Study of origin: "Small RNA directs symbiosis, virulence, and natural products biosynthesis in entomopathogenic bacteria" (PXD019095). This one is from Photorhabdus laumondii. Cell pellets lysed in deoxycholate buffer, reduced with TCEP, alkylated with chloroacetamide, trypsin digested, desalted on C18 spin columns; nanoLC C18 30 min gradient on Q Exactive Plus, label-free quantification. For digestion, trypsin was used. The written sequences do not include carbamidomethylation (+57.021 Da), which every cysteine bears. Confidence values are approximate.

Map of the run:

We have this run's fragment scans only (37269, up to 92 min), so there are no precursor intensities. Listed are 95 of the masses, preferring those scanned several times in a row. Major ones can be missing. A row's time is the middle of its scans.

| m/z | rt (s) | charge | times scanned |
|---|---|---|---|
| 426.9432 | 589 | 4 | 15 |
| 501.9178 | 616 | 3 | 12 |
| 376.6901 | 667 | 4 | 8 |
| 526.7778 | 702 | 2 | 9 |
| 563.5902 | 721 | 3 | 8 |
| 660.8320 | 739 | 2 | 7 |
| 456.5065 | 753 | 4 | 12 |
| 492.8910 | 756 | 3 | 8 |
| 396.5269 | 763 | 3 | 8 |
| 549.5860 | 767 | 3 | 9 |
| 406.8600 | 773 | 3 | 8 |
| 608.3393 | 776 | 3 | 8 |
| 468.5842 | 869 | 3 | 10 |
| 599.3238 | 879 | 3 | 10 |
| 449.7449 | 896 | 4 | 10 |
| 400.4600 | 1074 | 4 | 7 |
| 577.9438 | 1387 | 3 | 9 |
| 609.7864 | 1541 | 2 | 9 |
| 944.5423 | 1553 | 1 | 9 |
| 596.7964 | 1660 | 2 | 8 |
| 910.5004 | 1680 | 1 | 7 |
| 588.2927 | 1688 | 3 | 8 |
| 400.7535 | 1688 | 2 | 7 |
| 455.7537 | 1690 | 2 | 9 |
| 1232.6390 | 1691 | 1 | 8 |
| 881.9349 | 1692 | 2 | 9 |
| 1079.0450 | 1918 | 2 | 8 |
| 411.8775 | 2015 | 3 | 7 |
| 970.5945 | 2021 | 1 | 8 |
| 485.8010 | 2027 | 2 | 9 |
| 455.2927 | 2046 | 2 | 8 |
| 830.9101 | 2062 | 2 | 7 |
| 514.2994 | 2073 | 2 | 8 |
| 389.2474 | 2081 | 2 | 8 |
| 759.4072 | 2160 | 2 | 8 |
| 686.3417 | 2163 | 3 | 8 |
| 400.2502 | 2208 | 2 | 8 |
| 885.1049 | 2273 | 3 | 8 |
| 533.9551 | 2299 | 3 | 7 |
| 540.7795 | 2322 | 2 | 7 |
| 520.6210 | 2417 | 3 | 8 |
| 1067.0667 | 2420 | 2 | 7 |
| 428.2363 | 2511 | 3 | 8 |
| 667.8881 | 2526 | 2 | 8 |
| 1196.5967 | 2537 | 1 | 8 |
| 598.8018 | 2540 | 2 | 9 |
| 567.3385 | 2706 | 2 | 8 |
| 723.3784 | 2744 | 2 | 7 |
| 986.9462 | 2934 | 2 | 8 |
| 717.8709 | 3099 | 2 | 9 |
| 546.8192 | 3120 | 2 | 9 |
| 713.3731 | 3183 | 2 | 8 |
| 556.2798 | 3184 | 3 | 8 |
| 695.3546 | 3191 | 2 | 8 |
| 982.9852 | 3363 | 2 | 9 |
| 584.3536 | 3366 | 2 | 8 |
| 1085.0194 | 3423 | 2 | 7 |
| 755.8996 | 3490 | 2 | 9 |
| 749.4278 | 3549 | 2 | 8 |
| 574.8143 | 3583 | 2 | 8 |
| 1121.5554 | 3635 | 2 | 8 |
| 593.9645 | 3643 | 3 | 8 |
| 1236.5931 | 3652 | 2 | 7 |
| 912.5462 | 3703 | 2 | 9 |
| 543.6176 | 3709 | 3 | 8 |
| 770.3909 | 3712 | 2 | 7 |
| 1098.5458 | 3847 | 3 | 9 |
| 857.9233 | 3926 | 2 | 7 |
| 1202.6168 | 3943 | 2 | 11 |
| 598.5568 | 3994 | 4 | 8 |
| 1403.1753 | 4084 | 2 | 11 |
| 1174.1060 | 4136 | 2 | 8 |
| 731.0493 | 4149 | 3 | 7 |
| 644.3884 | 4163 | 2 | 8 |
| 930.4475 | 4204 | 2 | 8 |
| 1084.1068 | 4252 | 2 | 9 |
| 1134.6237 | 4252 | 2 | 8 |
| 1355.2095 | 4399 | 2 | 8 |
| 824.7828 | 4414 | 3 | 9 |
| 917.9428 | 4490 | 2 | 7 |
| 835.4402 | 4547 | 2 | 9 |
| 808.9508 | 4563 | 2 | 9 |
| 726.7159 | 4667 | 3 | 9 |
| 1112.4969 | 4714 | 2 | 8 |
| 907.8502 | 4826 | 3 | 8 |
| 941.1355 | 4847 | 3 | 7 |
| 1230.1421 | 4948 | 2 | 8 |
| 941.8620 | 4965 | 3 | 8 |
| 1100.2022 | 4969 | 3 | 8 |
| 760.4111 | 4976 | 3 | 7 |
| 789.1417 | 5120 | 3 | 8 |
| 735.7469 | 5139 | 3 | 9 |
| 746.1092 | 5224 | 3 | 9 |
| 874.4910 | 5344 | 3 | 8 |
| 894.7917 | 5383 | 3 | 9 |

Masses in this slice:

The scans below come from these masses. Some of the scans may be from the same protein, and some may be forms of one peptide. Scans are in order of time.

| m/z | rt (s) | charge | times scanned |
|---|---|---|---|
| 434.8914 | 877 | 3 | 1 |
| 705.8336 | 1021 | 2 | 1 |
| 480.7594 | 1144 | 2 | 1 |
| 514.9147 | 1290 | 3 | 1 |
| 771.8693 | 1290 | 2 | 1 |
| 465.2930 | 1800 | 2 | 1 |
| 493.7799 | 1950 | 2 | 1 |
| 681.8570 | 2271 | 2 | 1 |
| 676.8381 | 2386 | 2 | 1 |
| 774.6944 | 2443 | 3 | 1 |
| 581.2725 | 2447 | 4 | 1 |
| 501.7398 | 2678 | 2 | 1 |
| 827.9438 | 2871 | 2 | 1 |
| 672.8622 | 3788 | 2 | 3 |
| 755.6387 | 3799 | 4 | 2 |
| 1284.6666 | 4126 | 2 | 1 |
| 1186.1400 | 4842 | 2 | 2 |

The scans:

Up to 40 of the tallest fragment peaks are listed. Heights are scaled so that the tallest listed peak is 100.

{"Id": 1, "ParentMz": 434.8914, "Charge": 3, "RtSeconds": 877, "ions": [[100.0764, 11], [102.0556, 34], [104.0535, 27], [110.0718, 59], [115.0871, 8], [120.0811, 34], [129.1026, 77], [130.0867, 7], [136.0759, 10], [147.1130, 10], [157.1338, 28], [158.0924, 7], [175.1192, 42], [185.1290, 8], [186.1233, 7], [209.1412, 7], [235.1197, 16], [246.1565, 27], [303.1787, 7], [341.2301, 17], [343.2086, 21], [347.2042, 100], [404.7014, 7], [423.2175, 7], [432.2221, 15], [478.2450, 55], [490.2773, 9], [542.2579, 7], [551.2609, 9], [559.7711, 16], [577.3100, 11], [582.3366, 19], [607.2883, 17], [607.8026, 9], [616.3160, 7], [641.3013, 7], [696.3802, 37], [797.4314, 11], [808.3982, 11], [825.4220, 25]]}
Potential peptides:
1. ALRPSGNEMTAR [99%]
From: FMN-dependent NADH:quinone oxidoreductase (azoR, Q7N511)
Ion assignments: 175.12 (y1); 246.16 (y2); 347.20 (y3); 478.25 (y4); 607.29 (y5); 559.77 (y10 2+); 616.32 (y11 2+); 185.13 (b2); 341.23 (b3); 582.34 (b6); 696.38 (b7); 825.42 (b8); 158.09 (y1-NH3); 551.26 (y10-NH3 2+); 607.80 (y11-NH3 2+); 808.40 (b8-NH3); 404.70 (b8-NH3 2+); 157.13 (a2); 797.43 (a8); 102.06 (imm. E); 104.05 (imm. M)

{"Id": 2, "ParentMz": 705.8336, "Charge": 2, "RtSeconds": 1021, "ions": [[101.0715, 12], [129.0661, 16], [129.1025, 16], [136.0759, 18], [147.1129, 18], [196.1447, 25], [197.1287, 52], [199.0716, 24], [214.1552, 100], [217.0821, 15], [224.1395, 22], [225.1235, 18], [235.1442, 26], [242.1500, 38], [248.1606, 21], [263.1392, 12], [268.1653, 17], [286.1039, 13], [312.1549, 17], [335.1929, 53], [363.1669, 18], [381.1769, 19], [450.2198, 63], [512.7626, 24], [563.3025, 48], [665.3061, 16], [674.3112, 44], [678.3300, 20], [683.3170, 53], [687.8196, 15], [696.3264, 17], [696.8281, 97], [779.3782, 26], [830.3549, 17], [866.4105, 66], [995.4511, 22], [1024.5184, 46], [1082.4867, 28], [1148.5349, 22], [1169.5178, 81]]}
Potential peptides:
1. YVAEYQQQPER [40%]
2. QEGHQEGRQEGR [20%]
More than one peptide fits the precursor and some of the fragments.
From: Lipid III flippase (wzxE, A0A6L9JMS5), if the peptide is right
Ion assignments, taking the likeliest candidate: 1148.53 (y9); 263.14 (b2); 235.14 (a2); 696.83 (parent-H2O 2+); 101.07 (imm. Q); 136.08 (imm. Y)

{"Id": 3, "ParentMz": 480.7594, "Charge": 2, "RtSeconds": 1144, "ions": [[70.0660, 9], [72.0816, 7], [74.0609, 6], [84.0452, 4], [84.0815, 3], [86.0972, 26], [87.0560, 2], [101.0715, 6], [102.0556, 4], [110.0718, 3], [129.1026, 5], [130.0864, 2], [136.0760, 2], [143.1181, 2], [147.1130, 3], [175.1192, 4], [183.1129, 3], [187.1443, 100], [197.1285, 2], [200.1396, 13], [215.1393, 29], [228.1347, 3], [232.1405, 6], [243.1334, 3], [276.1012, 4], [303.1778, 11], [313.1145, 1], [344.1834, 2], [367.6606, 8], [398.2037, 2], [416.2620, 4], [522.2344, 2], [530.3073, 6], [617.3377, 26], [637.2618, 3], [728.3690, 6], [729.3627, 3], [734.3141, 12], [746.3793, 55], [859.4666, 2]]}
Potential peptides:
1. TLESNIAGR [99%]
From: YopD family type III secretion system translocon subunit (GPY51_05750, A0A6L9JKF2)
Ion assignments: 175.12 (y1); 232.14 (y2); 303.18 (y3); 416.26 (y4); 530.31 (y5); 617.34 (y6); 746.38 (y7); 859.47 (y8); 215.14 (b2); 344.18 (b3); 728.37 (y7-H2O); 197.13 (b2-H2O); 74.06 (a1); 187.14 (a2); 200.14 (int(NI-CO)); 228.13 (int(NI)); 243.13 (int(LE)); 84.05 (imm. E-H2O); 86.10 (imm. L/I); 87.06 (imm. N); 102.06 (imm. E); 729.36 (y7-H2O 13C)

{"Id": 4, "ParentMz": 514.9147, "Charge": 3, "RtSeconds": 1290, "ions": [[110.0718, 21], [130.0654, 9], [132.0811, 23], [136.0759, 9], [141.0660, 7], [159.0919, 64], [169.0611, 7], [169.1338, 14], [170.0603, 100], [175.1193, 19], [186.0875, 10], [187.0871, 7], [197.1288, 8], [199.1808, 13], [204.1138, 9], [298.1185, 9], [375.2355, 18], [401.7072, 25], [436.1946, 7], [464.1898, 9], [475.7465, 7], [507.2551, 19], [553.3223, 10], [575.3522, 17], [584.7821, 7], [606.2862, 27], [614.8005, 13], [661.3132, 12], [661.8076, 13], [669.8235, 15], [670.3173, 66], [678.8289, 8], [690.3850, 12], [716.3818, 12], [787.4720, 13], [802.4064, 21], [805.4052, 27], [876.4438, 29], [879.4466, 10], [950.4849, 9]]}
Potential peptides:
1. WQTNHADDSITVR [99%]
From: FMN-dependent NADH:quinone oxidoreductase (azoR, Q7N511)
Ion assignments: 175.12 (y1); 375.24 (y3); 575.35 (y5); 690.39 (y6); 805.41 (y7); 876.44 (y8); 507.26 (y9 2+); 614.80 (y11 2+); 678.83 (y12 2+); 606.29 (y11-NH3 2+); 669.82 (y12-H2O 2+); 670.32 (y12-NH3 2+); 298.12 (b2-NH3); 110.07 (imm. H); 159.09 (imm. W)

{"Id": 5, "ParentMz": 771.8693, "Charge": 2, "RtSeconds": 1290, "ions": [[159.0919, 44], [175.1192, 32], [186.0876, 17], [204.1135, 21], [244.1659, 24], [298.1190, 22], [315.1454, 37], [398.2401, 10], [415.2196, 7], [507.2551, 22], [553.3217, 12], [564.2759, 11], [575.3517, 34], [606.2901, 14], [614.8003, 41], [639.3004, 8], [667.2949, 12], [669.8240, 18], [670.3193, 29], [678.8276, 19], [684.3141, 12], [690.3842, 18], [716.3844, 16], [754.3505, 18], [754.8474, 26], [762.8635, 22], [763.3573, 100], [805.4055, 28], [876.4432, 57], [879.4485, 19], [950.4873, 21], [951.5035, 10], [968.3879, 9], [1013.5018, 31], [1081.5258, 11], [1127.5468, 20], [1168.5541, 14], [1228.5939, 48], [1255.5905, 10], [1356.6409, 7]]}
The same neutral mass as scan 4, in a different charge state and at about the same time. The peaks in common include that scan's y1, y5, y6, y7, y8, y9 2+, y11 2+ and y12 2+.
Potential peptides:
1. WQTNHADDSITVR [99%]
From: FMN-dependent NADH:quinone oxidoreductase (azoR, Q7N511)
Ion assignments: 175.12 (y1); 575.35 (y5); 690.38 (y6); 805.41 (y7); 876.44 (y8); 1013.50 (y9); 507.26 (y9 2+); 1127.55 (y10); 564.28 (y10 2+); 1228.59 (y11); 614.80 (y11 2+); 1356.64 (y12); 678.83 (y12 2+); 315.15 (b2); 667.29 (b5); 968.39 (b8); 606.29 (y11-NH3 2+); 669.82 (y12-H2O 2+); 670.32 (y12-NH3 2+); 298.12 (b2-NH3); 639.30 (a5); 762.86 (parent-H2O 2+); 763.36 (parent-NH3 2+); 159.09 (imm. W)

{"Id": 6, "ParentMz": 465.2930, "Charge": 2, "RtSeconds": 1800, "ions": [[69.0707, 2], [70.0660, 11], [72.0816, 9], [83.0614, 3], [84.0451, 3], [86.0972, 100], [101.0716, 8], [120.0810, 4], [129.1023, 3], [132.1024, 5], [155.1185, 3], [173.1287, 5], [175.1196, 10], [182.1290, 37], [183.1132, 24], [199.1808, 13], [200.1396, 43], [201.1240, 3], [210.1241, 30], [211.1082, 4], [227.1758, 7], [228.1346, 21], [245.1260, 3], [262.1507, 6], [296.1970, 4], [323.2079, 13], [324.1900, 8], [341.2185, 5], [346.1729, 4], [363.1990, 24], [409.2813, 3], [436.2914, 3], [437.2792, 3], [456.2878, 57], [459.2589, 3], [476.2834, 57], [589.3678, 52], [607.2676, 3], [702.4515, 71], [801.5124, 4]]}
Potential peptides:
1. QVIILTSR [99%]
From: FMN-dependent NADH:quinone oxidoreductase (azoR, Q7N511)
Ion assignments: 175.12 (y1); 262.15 (y2); 363.20 (y3); 476.28 (y4); 589.37 (y5); 702.45 (y6); 801.51 (y7); 228.13 (b2); 341.22 (b3); 245.13 (y2-NH3); 346.17 (y3-NH3); 459.26 (y4-NH3); 210.12 (b2-H2O); 211.11 (b2-NH3); 323.21 (b3-H2O); 324.19 (b3-NH3); 436.29 (b4-H2O); 437.28 (b4-NH3); 101.07 (a1); 200.14 (a2); 456.29 (parent-H2O 2+); 199.18 (int(II-CO)); 227.18 (int(II)); 72.08 (imm. V); 84.05 (imm. Q-NH3); 86.10 (imm. L/I)

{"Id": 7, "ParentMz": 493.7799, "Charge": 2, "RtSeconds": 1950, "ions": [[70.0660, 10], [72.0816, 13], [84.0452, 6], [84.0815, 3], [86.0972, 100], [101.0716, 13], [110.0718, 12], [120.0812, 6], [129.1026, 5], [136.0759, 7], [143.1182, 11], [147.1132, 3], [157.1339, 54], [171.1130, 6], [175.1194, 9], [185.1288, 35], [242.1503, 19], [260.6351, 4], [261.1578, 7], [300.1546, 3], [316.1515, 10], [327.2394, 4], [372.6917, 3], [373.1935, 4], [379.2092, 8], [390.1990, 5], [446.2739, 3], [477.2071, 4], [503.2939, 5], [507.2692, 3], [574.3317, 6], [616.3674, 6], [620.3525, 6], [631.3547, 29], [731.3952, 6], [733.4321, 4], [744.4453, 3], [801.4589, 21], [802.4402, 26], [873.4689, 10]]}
Potential peptides:
1. LAADILEGGK [99%]
From: Photorhabdus luminescens subsp. laumondii TTO1 complete genome segment 17/17 (plu4903, Q7MXZ6)
Ion assignments: 147.11 (y1); 261.16 (y3); 390.20 (y4); 616.37 (y6); 731.40 (y7); 802.44 (y8); 873.47 (y9); 185.13 (b2); 129.10 (y1-H2O); 157.13 (a2); 300.15 (int(ADI)); 84.05 (imm. E-H2O); 84.08 (imm. K-NH3); 86.10 (imm. L/I)

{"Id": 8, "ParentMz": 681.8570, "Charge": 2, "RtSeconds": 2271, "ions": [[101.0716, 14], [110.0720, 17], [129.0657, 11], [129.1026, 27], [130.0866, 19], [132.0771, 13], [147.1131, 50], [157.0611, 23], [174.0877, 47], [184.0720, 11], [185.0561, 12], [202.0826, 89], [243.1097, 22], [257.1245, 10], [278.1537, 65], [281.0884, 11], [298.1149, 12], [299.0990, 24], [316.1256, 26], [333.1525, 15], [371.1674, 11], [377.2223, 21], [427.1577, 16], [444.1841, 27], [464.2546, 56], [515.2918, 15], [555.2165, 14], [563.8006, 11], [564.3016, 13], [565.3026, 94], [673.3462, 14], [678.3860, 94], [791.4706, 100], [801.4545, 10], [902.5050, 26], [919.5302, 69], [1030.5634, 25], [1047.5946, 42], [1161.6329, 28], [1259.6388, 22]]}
Potential peptides:
1. NSNQQLLTSVMK [99%]
From: YopD family type III secretion system translocon subunit (GPY51_05750, A0A6L9JKF2)
Ion assignments: 147.11 (y1); 278.15 (y2); 377.22 (y3); 464.25 (y4); 565.30 (y5); 678.39 (y6); 791.47 (y7); 919.53 (y8); 1047.59 (y9); 1161.63 (y10); 202.08 (b2); 316.13 (b3); 444.18 (b4); 129.10 (y1-H2O); 130.09 (y1-NH3); 902.51 (y8-NH3); 1030.56 (y9-NH3); 515.29 (y9-H2O 2+); 184.07 (b2-H2O); 185.06 (b2-NH3); 298.11 (b3-H2O); 299.10 (b3-NH3); 427.16 (b4-NH3); 555.22 (b5-NH3); 174.09 (a2); 673.35 (parent-NH3 2+); 243.11 (int(NQ)); 257.12 (int(QQ)); 371.17 (int(NQQ)); 101.07 (imm. Q)

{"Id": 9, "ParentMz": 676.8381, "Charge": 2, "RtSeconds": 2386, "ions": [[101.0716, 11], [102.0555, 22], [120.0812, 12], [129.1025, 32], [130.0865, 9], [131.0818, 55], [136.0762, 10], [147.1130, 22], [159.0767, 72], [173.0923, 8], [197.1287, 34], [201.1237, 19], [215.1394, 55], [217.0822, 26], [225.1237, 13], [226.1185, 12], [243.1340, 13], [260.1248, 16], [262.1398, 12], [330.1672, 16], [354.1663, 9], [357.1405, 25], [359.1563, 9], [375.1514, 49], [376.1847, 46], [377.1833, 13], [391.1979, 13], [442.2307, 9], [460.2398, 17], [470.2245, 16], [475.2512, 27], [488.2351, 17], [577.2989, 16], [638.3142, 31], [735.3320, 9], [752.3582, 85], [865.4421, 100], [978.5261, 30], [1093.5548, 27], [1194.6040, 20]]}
Potential peptides:
1. SATDIINYVNDK [99%]
From: Photorhabdus luminescens subsp. laumondii TTO1 complete genome segment 17/17 (plu4903, Q7MXZ6)
Ion assignments: 147.11 (y1); 262.14 (y2); 376.18 (y3); 475.25 (y4); 638.31 (y5); 752.36 (y6); 865.44 (y7); 978.53 (y8); 1093.55 (y9); 1194.60 (y10); 159.08 (b2); 260.12 (b3); 375.15 (b4); 488.24 (b5); 129.10 (y1-H2O); 130.09 (y1-NH3); 359.16 (y3-NH3); 735.33 (y6-NH3); 357.14 (b4-H2O); 470.22 (b5-H2O); 131.08 (a2); 460.24 (a5); 173.09 (int(AT)); 217.08 (int(TD)); 330.17 (int(TDI)); 377.18 (int(NYV)); 391.20 (int(INY)); 136.08 (imm. Y)

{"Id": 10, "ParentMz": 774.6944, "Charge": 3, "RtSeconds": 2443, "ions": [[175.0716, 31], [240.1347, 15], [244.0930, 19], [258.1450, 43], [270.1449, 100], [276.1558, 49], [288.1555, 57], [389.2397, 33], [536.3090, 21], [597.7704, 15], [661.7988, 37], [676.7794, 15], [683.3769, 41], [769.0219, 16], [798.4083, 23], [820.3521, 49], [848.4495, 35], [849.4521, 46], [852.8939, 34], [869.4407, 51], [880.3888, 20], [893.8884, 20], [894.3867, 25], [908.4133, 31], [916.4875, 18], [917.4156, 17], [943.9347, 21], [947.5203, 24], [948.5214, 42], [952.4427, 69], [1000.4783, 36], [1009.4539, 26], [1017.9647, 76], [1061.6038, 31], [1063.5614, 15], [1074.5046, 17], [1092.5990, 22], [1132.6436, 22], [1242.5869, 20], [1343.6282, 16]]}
Potential peptides:
1. SSIMAQHSHTNQMADFFIEK [99%]
From: FMN-dependent NADH:quinone oxidoreductase (azoR, Q7N511)
Ion assignments: 276.16 (y2); 389.24 (y3); 536.31 (y4); 683.38 (y5); 798.41 (y6); 869.44 (y7); 1000.48 (y8); 1242.59 (y10); 1343.63 (y11); 852.89 (y14 2+); 952.44 (y16 2+); 1017.96 (y17 2+); 1074.50 (y18 2+); 175.07 (b2); 288.16 (b3); 597.77 (b11 2+); 661.80 (b12 2+); 820.35 (b15 2+); 893.89 (b16 2+); 258.15 (y2-H2O); 908.41 (y15-NH3 2+); 943.93 (y16-NH3 2+); 1009.45 (y17-NH3 2+); 270.14 (b3-H2O); 769.02 (parent-NH3 3+); 894.39 (b16 2+ 13C)

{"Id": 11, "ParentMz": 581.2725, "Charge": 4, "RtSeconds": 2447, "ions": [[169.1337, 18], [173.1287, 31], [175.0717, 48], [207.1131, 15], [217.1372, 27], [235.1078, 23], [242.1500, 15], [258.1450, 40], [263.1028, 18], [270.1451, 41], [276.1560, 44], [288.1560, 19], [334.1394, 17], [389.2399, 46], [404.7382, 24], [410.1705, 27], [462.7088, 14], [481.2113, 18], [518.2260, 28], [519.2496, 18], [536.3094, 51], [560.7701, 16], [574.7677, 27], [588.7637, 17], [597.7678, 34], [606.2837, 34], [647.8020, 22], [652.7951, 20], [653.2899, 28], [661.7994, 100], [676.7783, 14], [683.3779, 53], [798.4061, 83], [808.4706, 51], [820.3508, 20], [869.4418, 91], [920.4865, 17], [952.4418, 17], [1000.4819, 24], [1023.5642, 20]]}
Same neutral mass as scan 10, at another charge and at about the same time. Shared peaks include scan 10's y2, y3, y4, y5, y6, y7, y8 and y16 2+.
Potential peptides:
1. SSIMAQHSHTNQMADFFIEK [99%]
From: FMN-dependent NADH:quinone oxidoreductase (azoR, Q7N511)
Ion assignments: 276.16 (y2); 389.24 (y3); 536.31 (y4); 683.38 (y5); 798.41 (y6); 869.44 (y7); 1000.48 (y8); 952.44 (y16 2+); 175.07 (b2); 288.16 (b3); 597.77 (b11 2+); 661.80 (b12 2+); 820.35 (b15 2+); 258.15 (y2-H2O); 270.15 (b3-H2O); 588.76 (b11-H2O 2+); 652.80 (b12-H2O 2+); 653.29 (b12-NH3 2+); 235.11 (int(DF-CO)); 263.10 (int(DF)); 334.14 (int(ADF)); 410.17 (int(DFF)); 481.21 (int(HTNQ))

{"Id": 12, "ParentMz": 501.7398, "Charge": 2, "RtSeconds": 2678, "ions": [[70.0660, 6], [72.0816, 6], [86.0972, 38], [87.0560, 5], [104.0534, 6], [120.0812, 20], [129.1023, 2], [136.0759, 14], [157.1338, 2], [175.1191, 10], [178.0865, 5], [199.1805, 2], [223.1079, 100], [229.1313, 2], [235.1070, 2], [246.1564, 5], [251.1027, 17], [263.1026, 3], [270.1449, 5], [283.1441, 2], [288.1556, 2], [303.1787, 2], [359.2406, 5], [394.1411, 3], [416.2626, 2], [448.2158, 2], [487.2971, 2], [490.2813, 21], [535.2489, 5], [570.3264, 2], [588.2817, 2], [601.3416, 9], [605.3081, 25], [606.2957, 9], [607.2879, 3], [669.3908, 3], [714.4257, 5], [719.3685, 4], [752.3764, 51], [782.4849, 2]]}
Potential peptides:
1. SYFDMIAR [99%]
From: FMN-dependent NADH:quinone oxidoreductase (azoR, Q7N511)
Ion assignments: 175.12 (y1); 246.16 (y2); 359.24 (y3); 490.28 (y4); 605.31 (y5); 752.38 (y6); 251.10 (b2); 229.13 (y2-NH3); 588.28 (y5-NH3); 223.11 (a2); 235.11 (int(FD-CO)); 263.10 (int(FD)); 394.14 (int(FDM)); 86.10 (imm. L/I); 104.05 (imm. M); 120.08 (imm. F); 136.08 (imm. Y)
Likely interfering peptide: DKNIVVILASSGER (3+), giving 448.22 (y4); 535.25 (y5); 570.33 (b5); 669.39 (b6); 719.37 (y7); 782.48 (b7)

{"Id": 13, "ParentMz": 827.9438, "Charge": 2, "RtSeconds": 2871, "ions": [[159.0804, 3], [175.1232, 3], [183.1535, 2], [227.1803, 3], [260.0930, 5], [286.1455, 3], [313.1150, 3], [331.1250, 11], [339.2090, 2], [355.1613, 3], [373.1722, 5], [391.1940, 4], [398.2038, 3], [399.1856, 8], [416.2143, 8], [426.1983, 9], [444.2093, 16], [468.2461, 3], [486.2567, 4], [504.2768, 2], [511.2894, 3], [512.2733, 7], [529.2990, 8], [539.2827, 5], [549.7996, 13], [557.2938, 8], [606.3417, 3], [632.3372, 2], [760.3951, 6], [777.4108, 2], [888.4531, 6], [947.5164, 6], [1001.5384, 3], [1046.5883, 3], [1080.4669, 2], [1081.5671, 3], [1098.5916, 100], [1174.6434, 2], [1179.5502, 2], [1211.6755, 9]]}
Potential peptides:
1. ASGDLLPLQQQLSER [99%]
From: Photorhabdus luminescens subsp. laumondii TTO1 complete genome segment 17/17 (plu4903, Q7MXZ6)
Ion assignments: 391.19 (y3); 504.28 (y4); 632.34 (y5); 760.40 (y6); 888.45 (y7); 1001.54 (y8); 1098.59 (y9); 549.80 (y9 2+); 1211.68 (y10); 606.34 (y10 2+); 331.13 (b4); 444.21 (b5); 557.29 (b6); 1081.57 (y9-NH3); 313.12 (b4-H2O); 426.20 (b5-H2O); 539.28 (b6-H2O); 416.21 (a5); 529.30 (a6); 227.18 (int(LL)); 260.09 (int(SGD)); 339.21 (int(PLQ)); 373.17 (int(SGDL))

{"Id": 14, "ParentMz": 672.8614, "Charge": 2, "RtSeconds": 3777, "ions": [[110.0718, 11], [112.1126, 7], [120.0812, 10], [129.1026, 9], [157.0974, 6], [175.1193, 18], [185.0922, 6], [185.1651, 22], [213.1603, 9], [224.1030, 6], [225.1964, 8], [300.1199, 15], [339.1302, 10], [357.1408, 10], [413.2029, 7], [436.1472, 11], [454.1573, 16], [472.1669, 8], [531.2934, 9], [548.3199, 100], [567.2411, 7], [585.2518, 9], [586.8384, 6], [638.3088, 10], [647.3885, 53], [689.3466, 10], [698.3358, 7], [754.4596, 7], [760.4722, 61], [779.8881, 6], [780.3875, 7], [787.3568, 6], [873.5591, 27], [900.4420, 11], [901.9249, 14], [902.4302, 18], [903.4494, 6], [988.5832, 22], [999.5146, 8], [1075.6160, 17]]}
Potential peptides:
1. DGPSDLLVPYLR [99%]
From: FMN-dependent NADH:quinone oxidoreductase (azoR, Q7N511)
Ion assignments: 175.12 (y1); 548.32 (y4); 647.39 (y5); 760.47 (y6); 873.56 (y7); 988.58 (y8); 1075.62 (y9); 586.84 (y10 2+); 357.14 (b4); 472.17 (b5); 585.25 (b6); 698.34 (b7); 531.29 (y4-NH3); 339.13 (b4-H2O); 454.16 (b5-H2O); 567.24 (b6-H2O); 157.10 (int(PS-CO)); 185.09 (int(PS)); 185.17 (int(LV-CO)); 213.16 (int(LV)); 300.12 (int(PSD)); 413.20 (int(PSDL))

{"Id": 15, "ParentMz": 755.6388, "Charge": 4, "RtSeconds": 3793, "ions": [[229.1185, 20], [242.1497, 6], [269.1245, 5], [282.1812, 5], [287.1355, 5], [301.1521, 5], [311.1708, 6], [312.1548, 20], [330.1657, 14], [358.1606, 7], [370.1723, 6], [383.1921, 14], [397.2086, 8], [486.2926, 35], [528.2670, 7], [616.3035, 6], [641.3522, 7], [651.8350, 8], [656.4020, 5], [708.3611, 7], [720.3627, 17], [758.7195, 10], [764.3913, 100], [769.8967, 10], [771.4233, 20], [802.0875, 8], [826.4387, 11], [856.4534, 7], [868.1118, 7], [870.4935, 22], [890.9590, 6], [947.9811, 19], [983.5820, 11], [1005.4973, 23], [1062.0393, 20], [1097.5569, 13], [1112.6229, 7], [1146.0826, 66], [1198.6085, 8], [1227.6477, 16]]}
Potential peptides:
1. DLTAQSIPALDNELVHALRPSGNEMTAR [90%]
From: FMN-dependent NADH:quinone oxidoreductase (azoR, Q7N511)
Ion assignments: 651.84 (y12 2+); 720.36 (y13 2+); 769.90 (y14 2+); 890.96 (y16 2+); 947.98 (y17 2+); 1005.50 (y18 2+); 1062.04 (y19 2+); 708.36 (y19 3+); 1097.56 (y20 2+); 1146.08 (y21 2+); 764.39 (y21 3+); 802.09 (y22 3+); 229.12 (b2); 330.17 (b3); 826.44 (b8); 312.15 (b3-H2O); 383.19 (b4-H2O); 1198.61 (b23-NH3 2+); 269.12 (int(AQS-H2O)); 282.18 (int(IPA)); 287.14 (int(AQS)); 301.15 (int(TAQ)); 397.21 (int(PALD))

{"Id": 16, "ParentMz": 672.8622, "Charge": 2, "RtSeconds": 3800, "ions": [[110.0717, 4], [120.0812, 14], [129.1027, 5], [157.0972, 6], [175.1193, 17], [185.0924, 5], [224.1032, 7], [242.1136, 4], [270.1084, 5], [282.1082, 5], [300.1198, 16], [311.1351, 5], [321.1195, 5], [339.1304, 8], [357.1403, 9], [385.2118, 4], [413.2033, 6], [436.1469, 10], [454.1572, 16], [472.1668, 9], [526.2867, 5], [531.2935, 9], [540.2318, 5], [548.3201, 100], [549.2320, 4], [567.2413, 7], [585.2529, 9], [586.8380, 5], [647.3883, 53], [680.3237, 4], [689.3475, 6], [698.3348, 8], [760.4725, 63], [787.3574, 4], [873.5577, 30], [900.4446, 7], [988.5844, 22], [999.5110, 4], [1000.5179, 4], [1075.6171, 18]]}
The same precursor as scan 14 and at about the same time. Shared peaks include scan 14's y1, y4, y5, y6, y7, y8, y9 and y10 2+.
Potential peptides:
1. DGPSDLLVPYLR [99%]
From: FMN-dependent NADH:quinone oxidoreductase (azoR, Q7N511)
Ion assignments: 175.12 (y1); 548.32 (y4); 647.39 (y5); 760.47 (y6); 873.56 (y7); 988.58 (y8); 1075.62 (y9); 586.84 (y10 2+); 270.11 (b3); 357.14 (b4); 472.17 (b5); 585.25 (b6); 698.33 (b7); 531.29 (y4-NH3); 339.13 (b4-H2O); 454.16 (b5-H2O); 567.24 (b6-H2O); 680.32 (b7-H2O); 242.11 (a3); 157.10 (int(PS-CO)); 185.09 (int(PS)); 282.11 (int(PSD-H2O)); 300.12 (int(PSD)); 413.20 (int(PSDL)); 526.29 (int(PSDLL))

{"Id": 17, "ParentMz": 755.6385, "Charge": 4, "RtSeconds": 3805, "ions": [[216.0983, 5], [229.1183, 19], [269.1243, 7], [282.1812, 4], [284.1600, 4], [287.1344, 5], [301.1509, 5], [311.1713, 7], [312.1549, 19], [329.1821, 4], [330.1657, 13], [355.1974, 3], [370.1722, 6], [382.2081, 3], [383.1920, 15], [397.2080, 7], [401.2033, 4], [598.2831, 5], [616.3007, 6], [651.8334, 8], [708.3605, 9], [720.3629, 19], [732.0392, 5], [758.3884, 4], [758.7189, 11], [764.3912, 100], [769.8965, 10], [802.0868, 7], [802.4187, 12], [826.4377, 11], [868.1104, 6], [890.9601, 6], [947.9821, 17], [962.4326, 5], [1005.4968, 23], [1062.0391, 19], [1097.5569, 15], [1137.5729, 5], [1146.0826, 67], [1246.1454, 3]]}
The same precursor as scan 15 and at about the same time. Shared peaks include scan 15's y17 2+, y18 2+, y19 2+, y19 3+, y20 2+, y21 2+, y21 3+ and y22 3+.
Potential peptides:
1. DLTAQSIPALDNELVHALRPSGNEMTAR [99%]
From: FMN-dependent NADH:quinone oxidoreductase (azoR, Q7N511)
Ion assignments: 962.43 (y9); 651.83 (y12 2+); 720.36 (y13 2+); 769.90 (y14 2+); 890.96 (y16 2+); 947.98 (y17 2+); 1005.50 (y18 2+); 1062.04 (y19 2+); 708.36 (y19 3+); 1097.56 (y20 2+); 732.04 (y20 3+); 1146.08 (y21 2+); 764.39 (y21 3+); 802.09 (y22 3+); 1246.15 (y23 2+); 229.12 (b2); 330.17 (b3); 401.20 (b4); 826.44 (b8); 1137.57 (y21-NH3 2+); 312.15 (b3-H2O); 383.19 (b4-H2O); 598.28 (b6-H2O); 216.10 (int(QS)); 269.12 (int(AQS-H2O)); 282.18 (int(IPA)); 287.13 (int(AQS)); 301.15 (int(TAQ)); 311.17 (int(QSI-H2O)); 329.18 (int(QSI)); 397.21 (int(PALD)); 802.42 (y22 3+ 13C)

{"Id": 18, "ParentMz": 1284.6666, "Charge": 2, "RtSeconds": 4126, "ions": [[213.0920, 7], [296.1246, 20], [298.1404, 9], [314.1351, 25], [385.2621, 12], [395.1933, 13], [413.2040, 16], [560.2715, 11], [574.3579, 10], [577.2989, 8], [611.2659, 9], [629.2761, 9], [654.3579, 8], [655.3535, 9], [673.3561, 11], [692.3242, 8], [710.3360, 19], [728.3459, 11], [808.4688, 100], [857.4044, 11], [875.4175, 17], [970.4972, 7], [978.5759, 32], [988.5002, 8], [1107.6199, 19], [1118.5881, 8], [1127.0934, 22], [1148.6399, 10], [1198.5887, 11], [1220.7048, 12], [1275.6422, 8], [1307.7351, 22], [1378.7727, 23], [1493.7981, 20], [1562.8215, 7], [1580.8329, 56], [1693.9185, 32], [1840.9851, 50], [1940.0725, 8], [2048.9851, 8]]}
Potential peptides:
1. DSLPDTVFLSDASLEGLPHSNLLK [99%]
From: Photorhabdus luminescens subsp. laumondii TTO1 complete genome segment 17/17 (plu4903, Q7MXZ6)
Ion assignments: 574.36 (y5); 808.47 (y7); 978.58 (y9); 1107.62 (y10); 1220.70 (y11); 1307.74 (y12); 1378.77 (y13); 1493.80 (y14); 1580.83 (y15); 1693.92 (y16); 1840.99 (y17); 1127.09 (y21 2+); 413.20 (b4); 629.28 (b6); 728.35 (b7); 875.42 (b8); 988.50 (b9); 1562.82 (y15-H2O); 1118.59 (y21-NH3 2+); 298.14 (b3-H2O); 395.19 (b4-H2O); 611.27 (b6-H2O); 710.34 (b7-H2O); 857.40 (b8-H2O); 213.09 (int(PD)); 296.12 (int(PDT-H2O)); 314.14 (int(PDT)); 560.27 (int(PDTVF)); 673.36 (int(PDTVFL))

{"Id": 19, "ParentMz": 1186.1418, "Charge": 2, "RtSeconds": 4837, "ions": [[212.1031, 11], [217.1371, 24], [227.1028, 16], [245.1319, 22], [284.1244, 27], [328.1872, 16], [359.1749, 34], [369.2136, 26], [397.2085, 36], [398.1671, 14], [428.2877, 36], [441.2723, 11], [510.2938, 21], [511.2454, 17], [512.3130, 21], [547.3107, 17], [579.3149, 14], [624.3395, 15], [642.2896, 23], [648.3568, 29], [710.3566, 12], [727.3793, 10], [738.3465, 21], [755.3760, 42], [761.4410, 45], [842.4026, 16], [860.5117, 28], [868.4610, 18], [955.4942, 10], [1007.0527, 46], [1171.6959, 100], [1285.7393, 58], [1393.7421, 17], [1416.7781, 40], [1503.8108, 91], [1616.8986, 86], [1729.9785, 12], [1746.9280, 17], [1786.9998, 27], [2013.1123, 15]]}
Potential peptides: none found

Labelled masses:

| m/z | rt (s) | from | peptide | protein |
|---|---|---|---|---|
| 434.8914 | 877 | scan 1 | ALRPSGNEMTAR | azoR |
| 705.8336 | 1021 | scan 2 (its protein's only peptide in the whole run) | YVAEYQQQPER (only a guess) | wzxE, if the peptide is right (rests on one peptide) |
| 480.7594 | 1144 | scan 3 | TLESNIAGR | YopD family type III secretion system translocon subunit (A0A6L9JKF2) |
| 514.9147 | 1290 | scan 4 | WQTNHADDSITVR | azoR |
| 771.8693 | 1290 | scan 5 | WQTNHADDSITVR | azoR |
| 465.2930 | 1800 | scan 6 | QVIILTSR | azoR |
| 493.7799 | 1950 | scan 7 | LAADILEGGK | Photorhabdus luminescens subsp. laumondii TTO1 complete genome segment 17/17 (Q7MXZ6) |
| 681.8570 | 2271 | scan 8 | NSNQQLLTSVMK | YopD family type III secretion system translocon subunit (A0A6L9JKF2) |
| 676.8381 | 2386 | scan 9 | SATDIINYVNDK | Photorhabdus luminescens subsp. laumondii TTO1 complete genome segment 17/17 (Q7MXZ6) |
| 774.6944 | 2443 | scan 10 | SSIMAQHSHTNQMADFFIEK | azoR |
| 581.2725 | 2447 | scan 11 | SSIMAQHSHTNQMADFFIEK | azoR |
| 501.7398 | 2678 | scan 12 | SYFDMIAR | azoR |
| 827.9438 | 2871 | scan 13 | ASGDLLPLQQQLSER | Photorhabdus luminescens subsp. laumondii TTO1 complete genome segment 17/17 (Q7MXZ6) |
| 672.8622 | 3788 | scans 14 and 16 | DGPSDLLVPYLR | azoR |
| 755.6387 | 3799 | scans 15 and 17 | DLTAQSIPALDNELVHALRPSGNEMTAR | azoR |
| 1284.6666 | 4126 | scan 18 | DSLPDTVFLSDASLEGLPHSNLLK | Photorhabdus luminescens subsp. laumondii TTO1 complete genome segment 17/17 (Q7MXZ6) |
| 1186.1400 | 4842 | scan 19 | no label | - |

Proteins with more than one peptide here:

- Scans 1, 4, 5, 6, 10, 11, 12, 14, 15, 16 and 17: 7 peptides of FMN-dependent NADH:quinone oxidoreductase (azoR, Q7N511). These scans cover residues 9-69, 107-114, 134-141 and 147-158 of its 200 residues.
- Scans 3 and 8: 2 peptides of YopD family type III secretion system translocon subunit (GPY51_05750, A0A6L9JKF2). These scans cover residues 153-161 and 209-220 of its 294 residues.
- Scans 7, 9, 13 and 18: 4 peptides of Photorhabdus luminescens subsp. laumondii TTO1 complete genome segment 17/17 (plu4903, Q7MXZ6). These scans cover residues 129-140, 500-523, 550-564 and 865-874 of its 887 residues.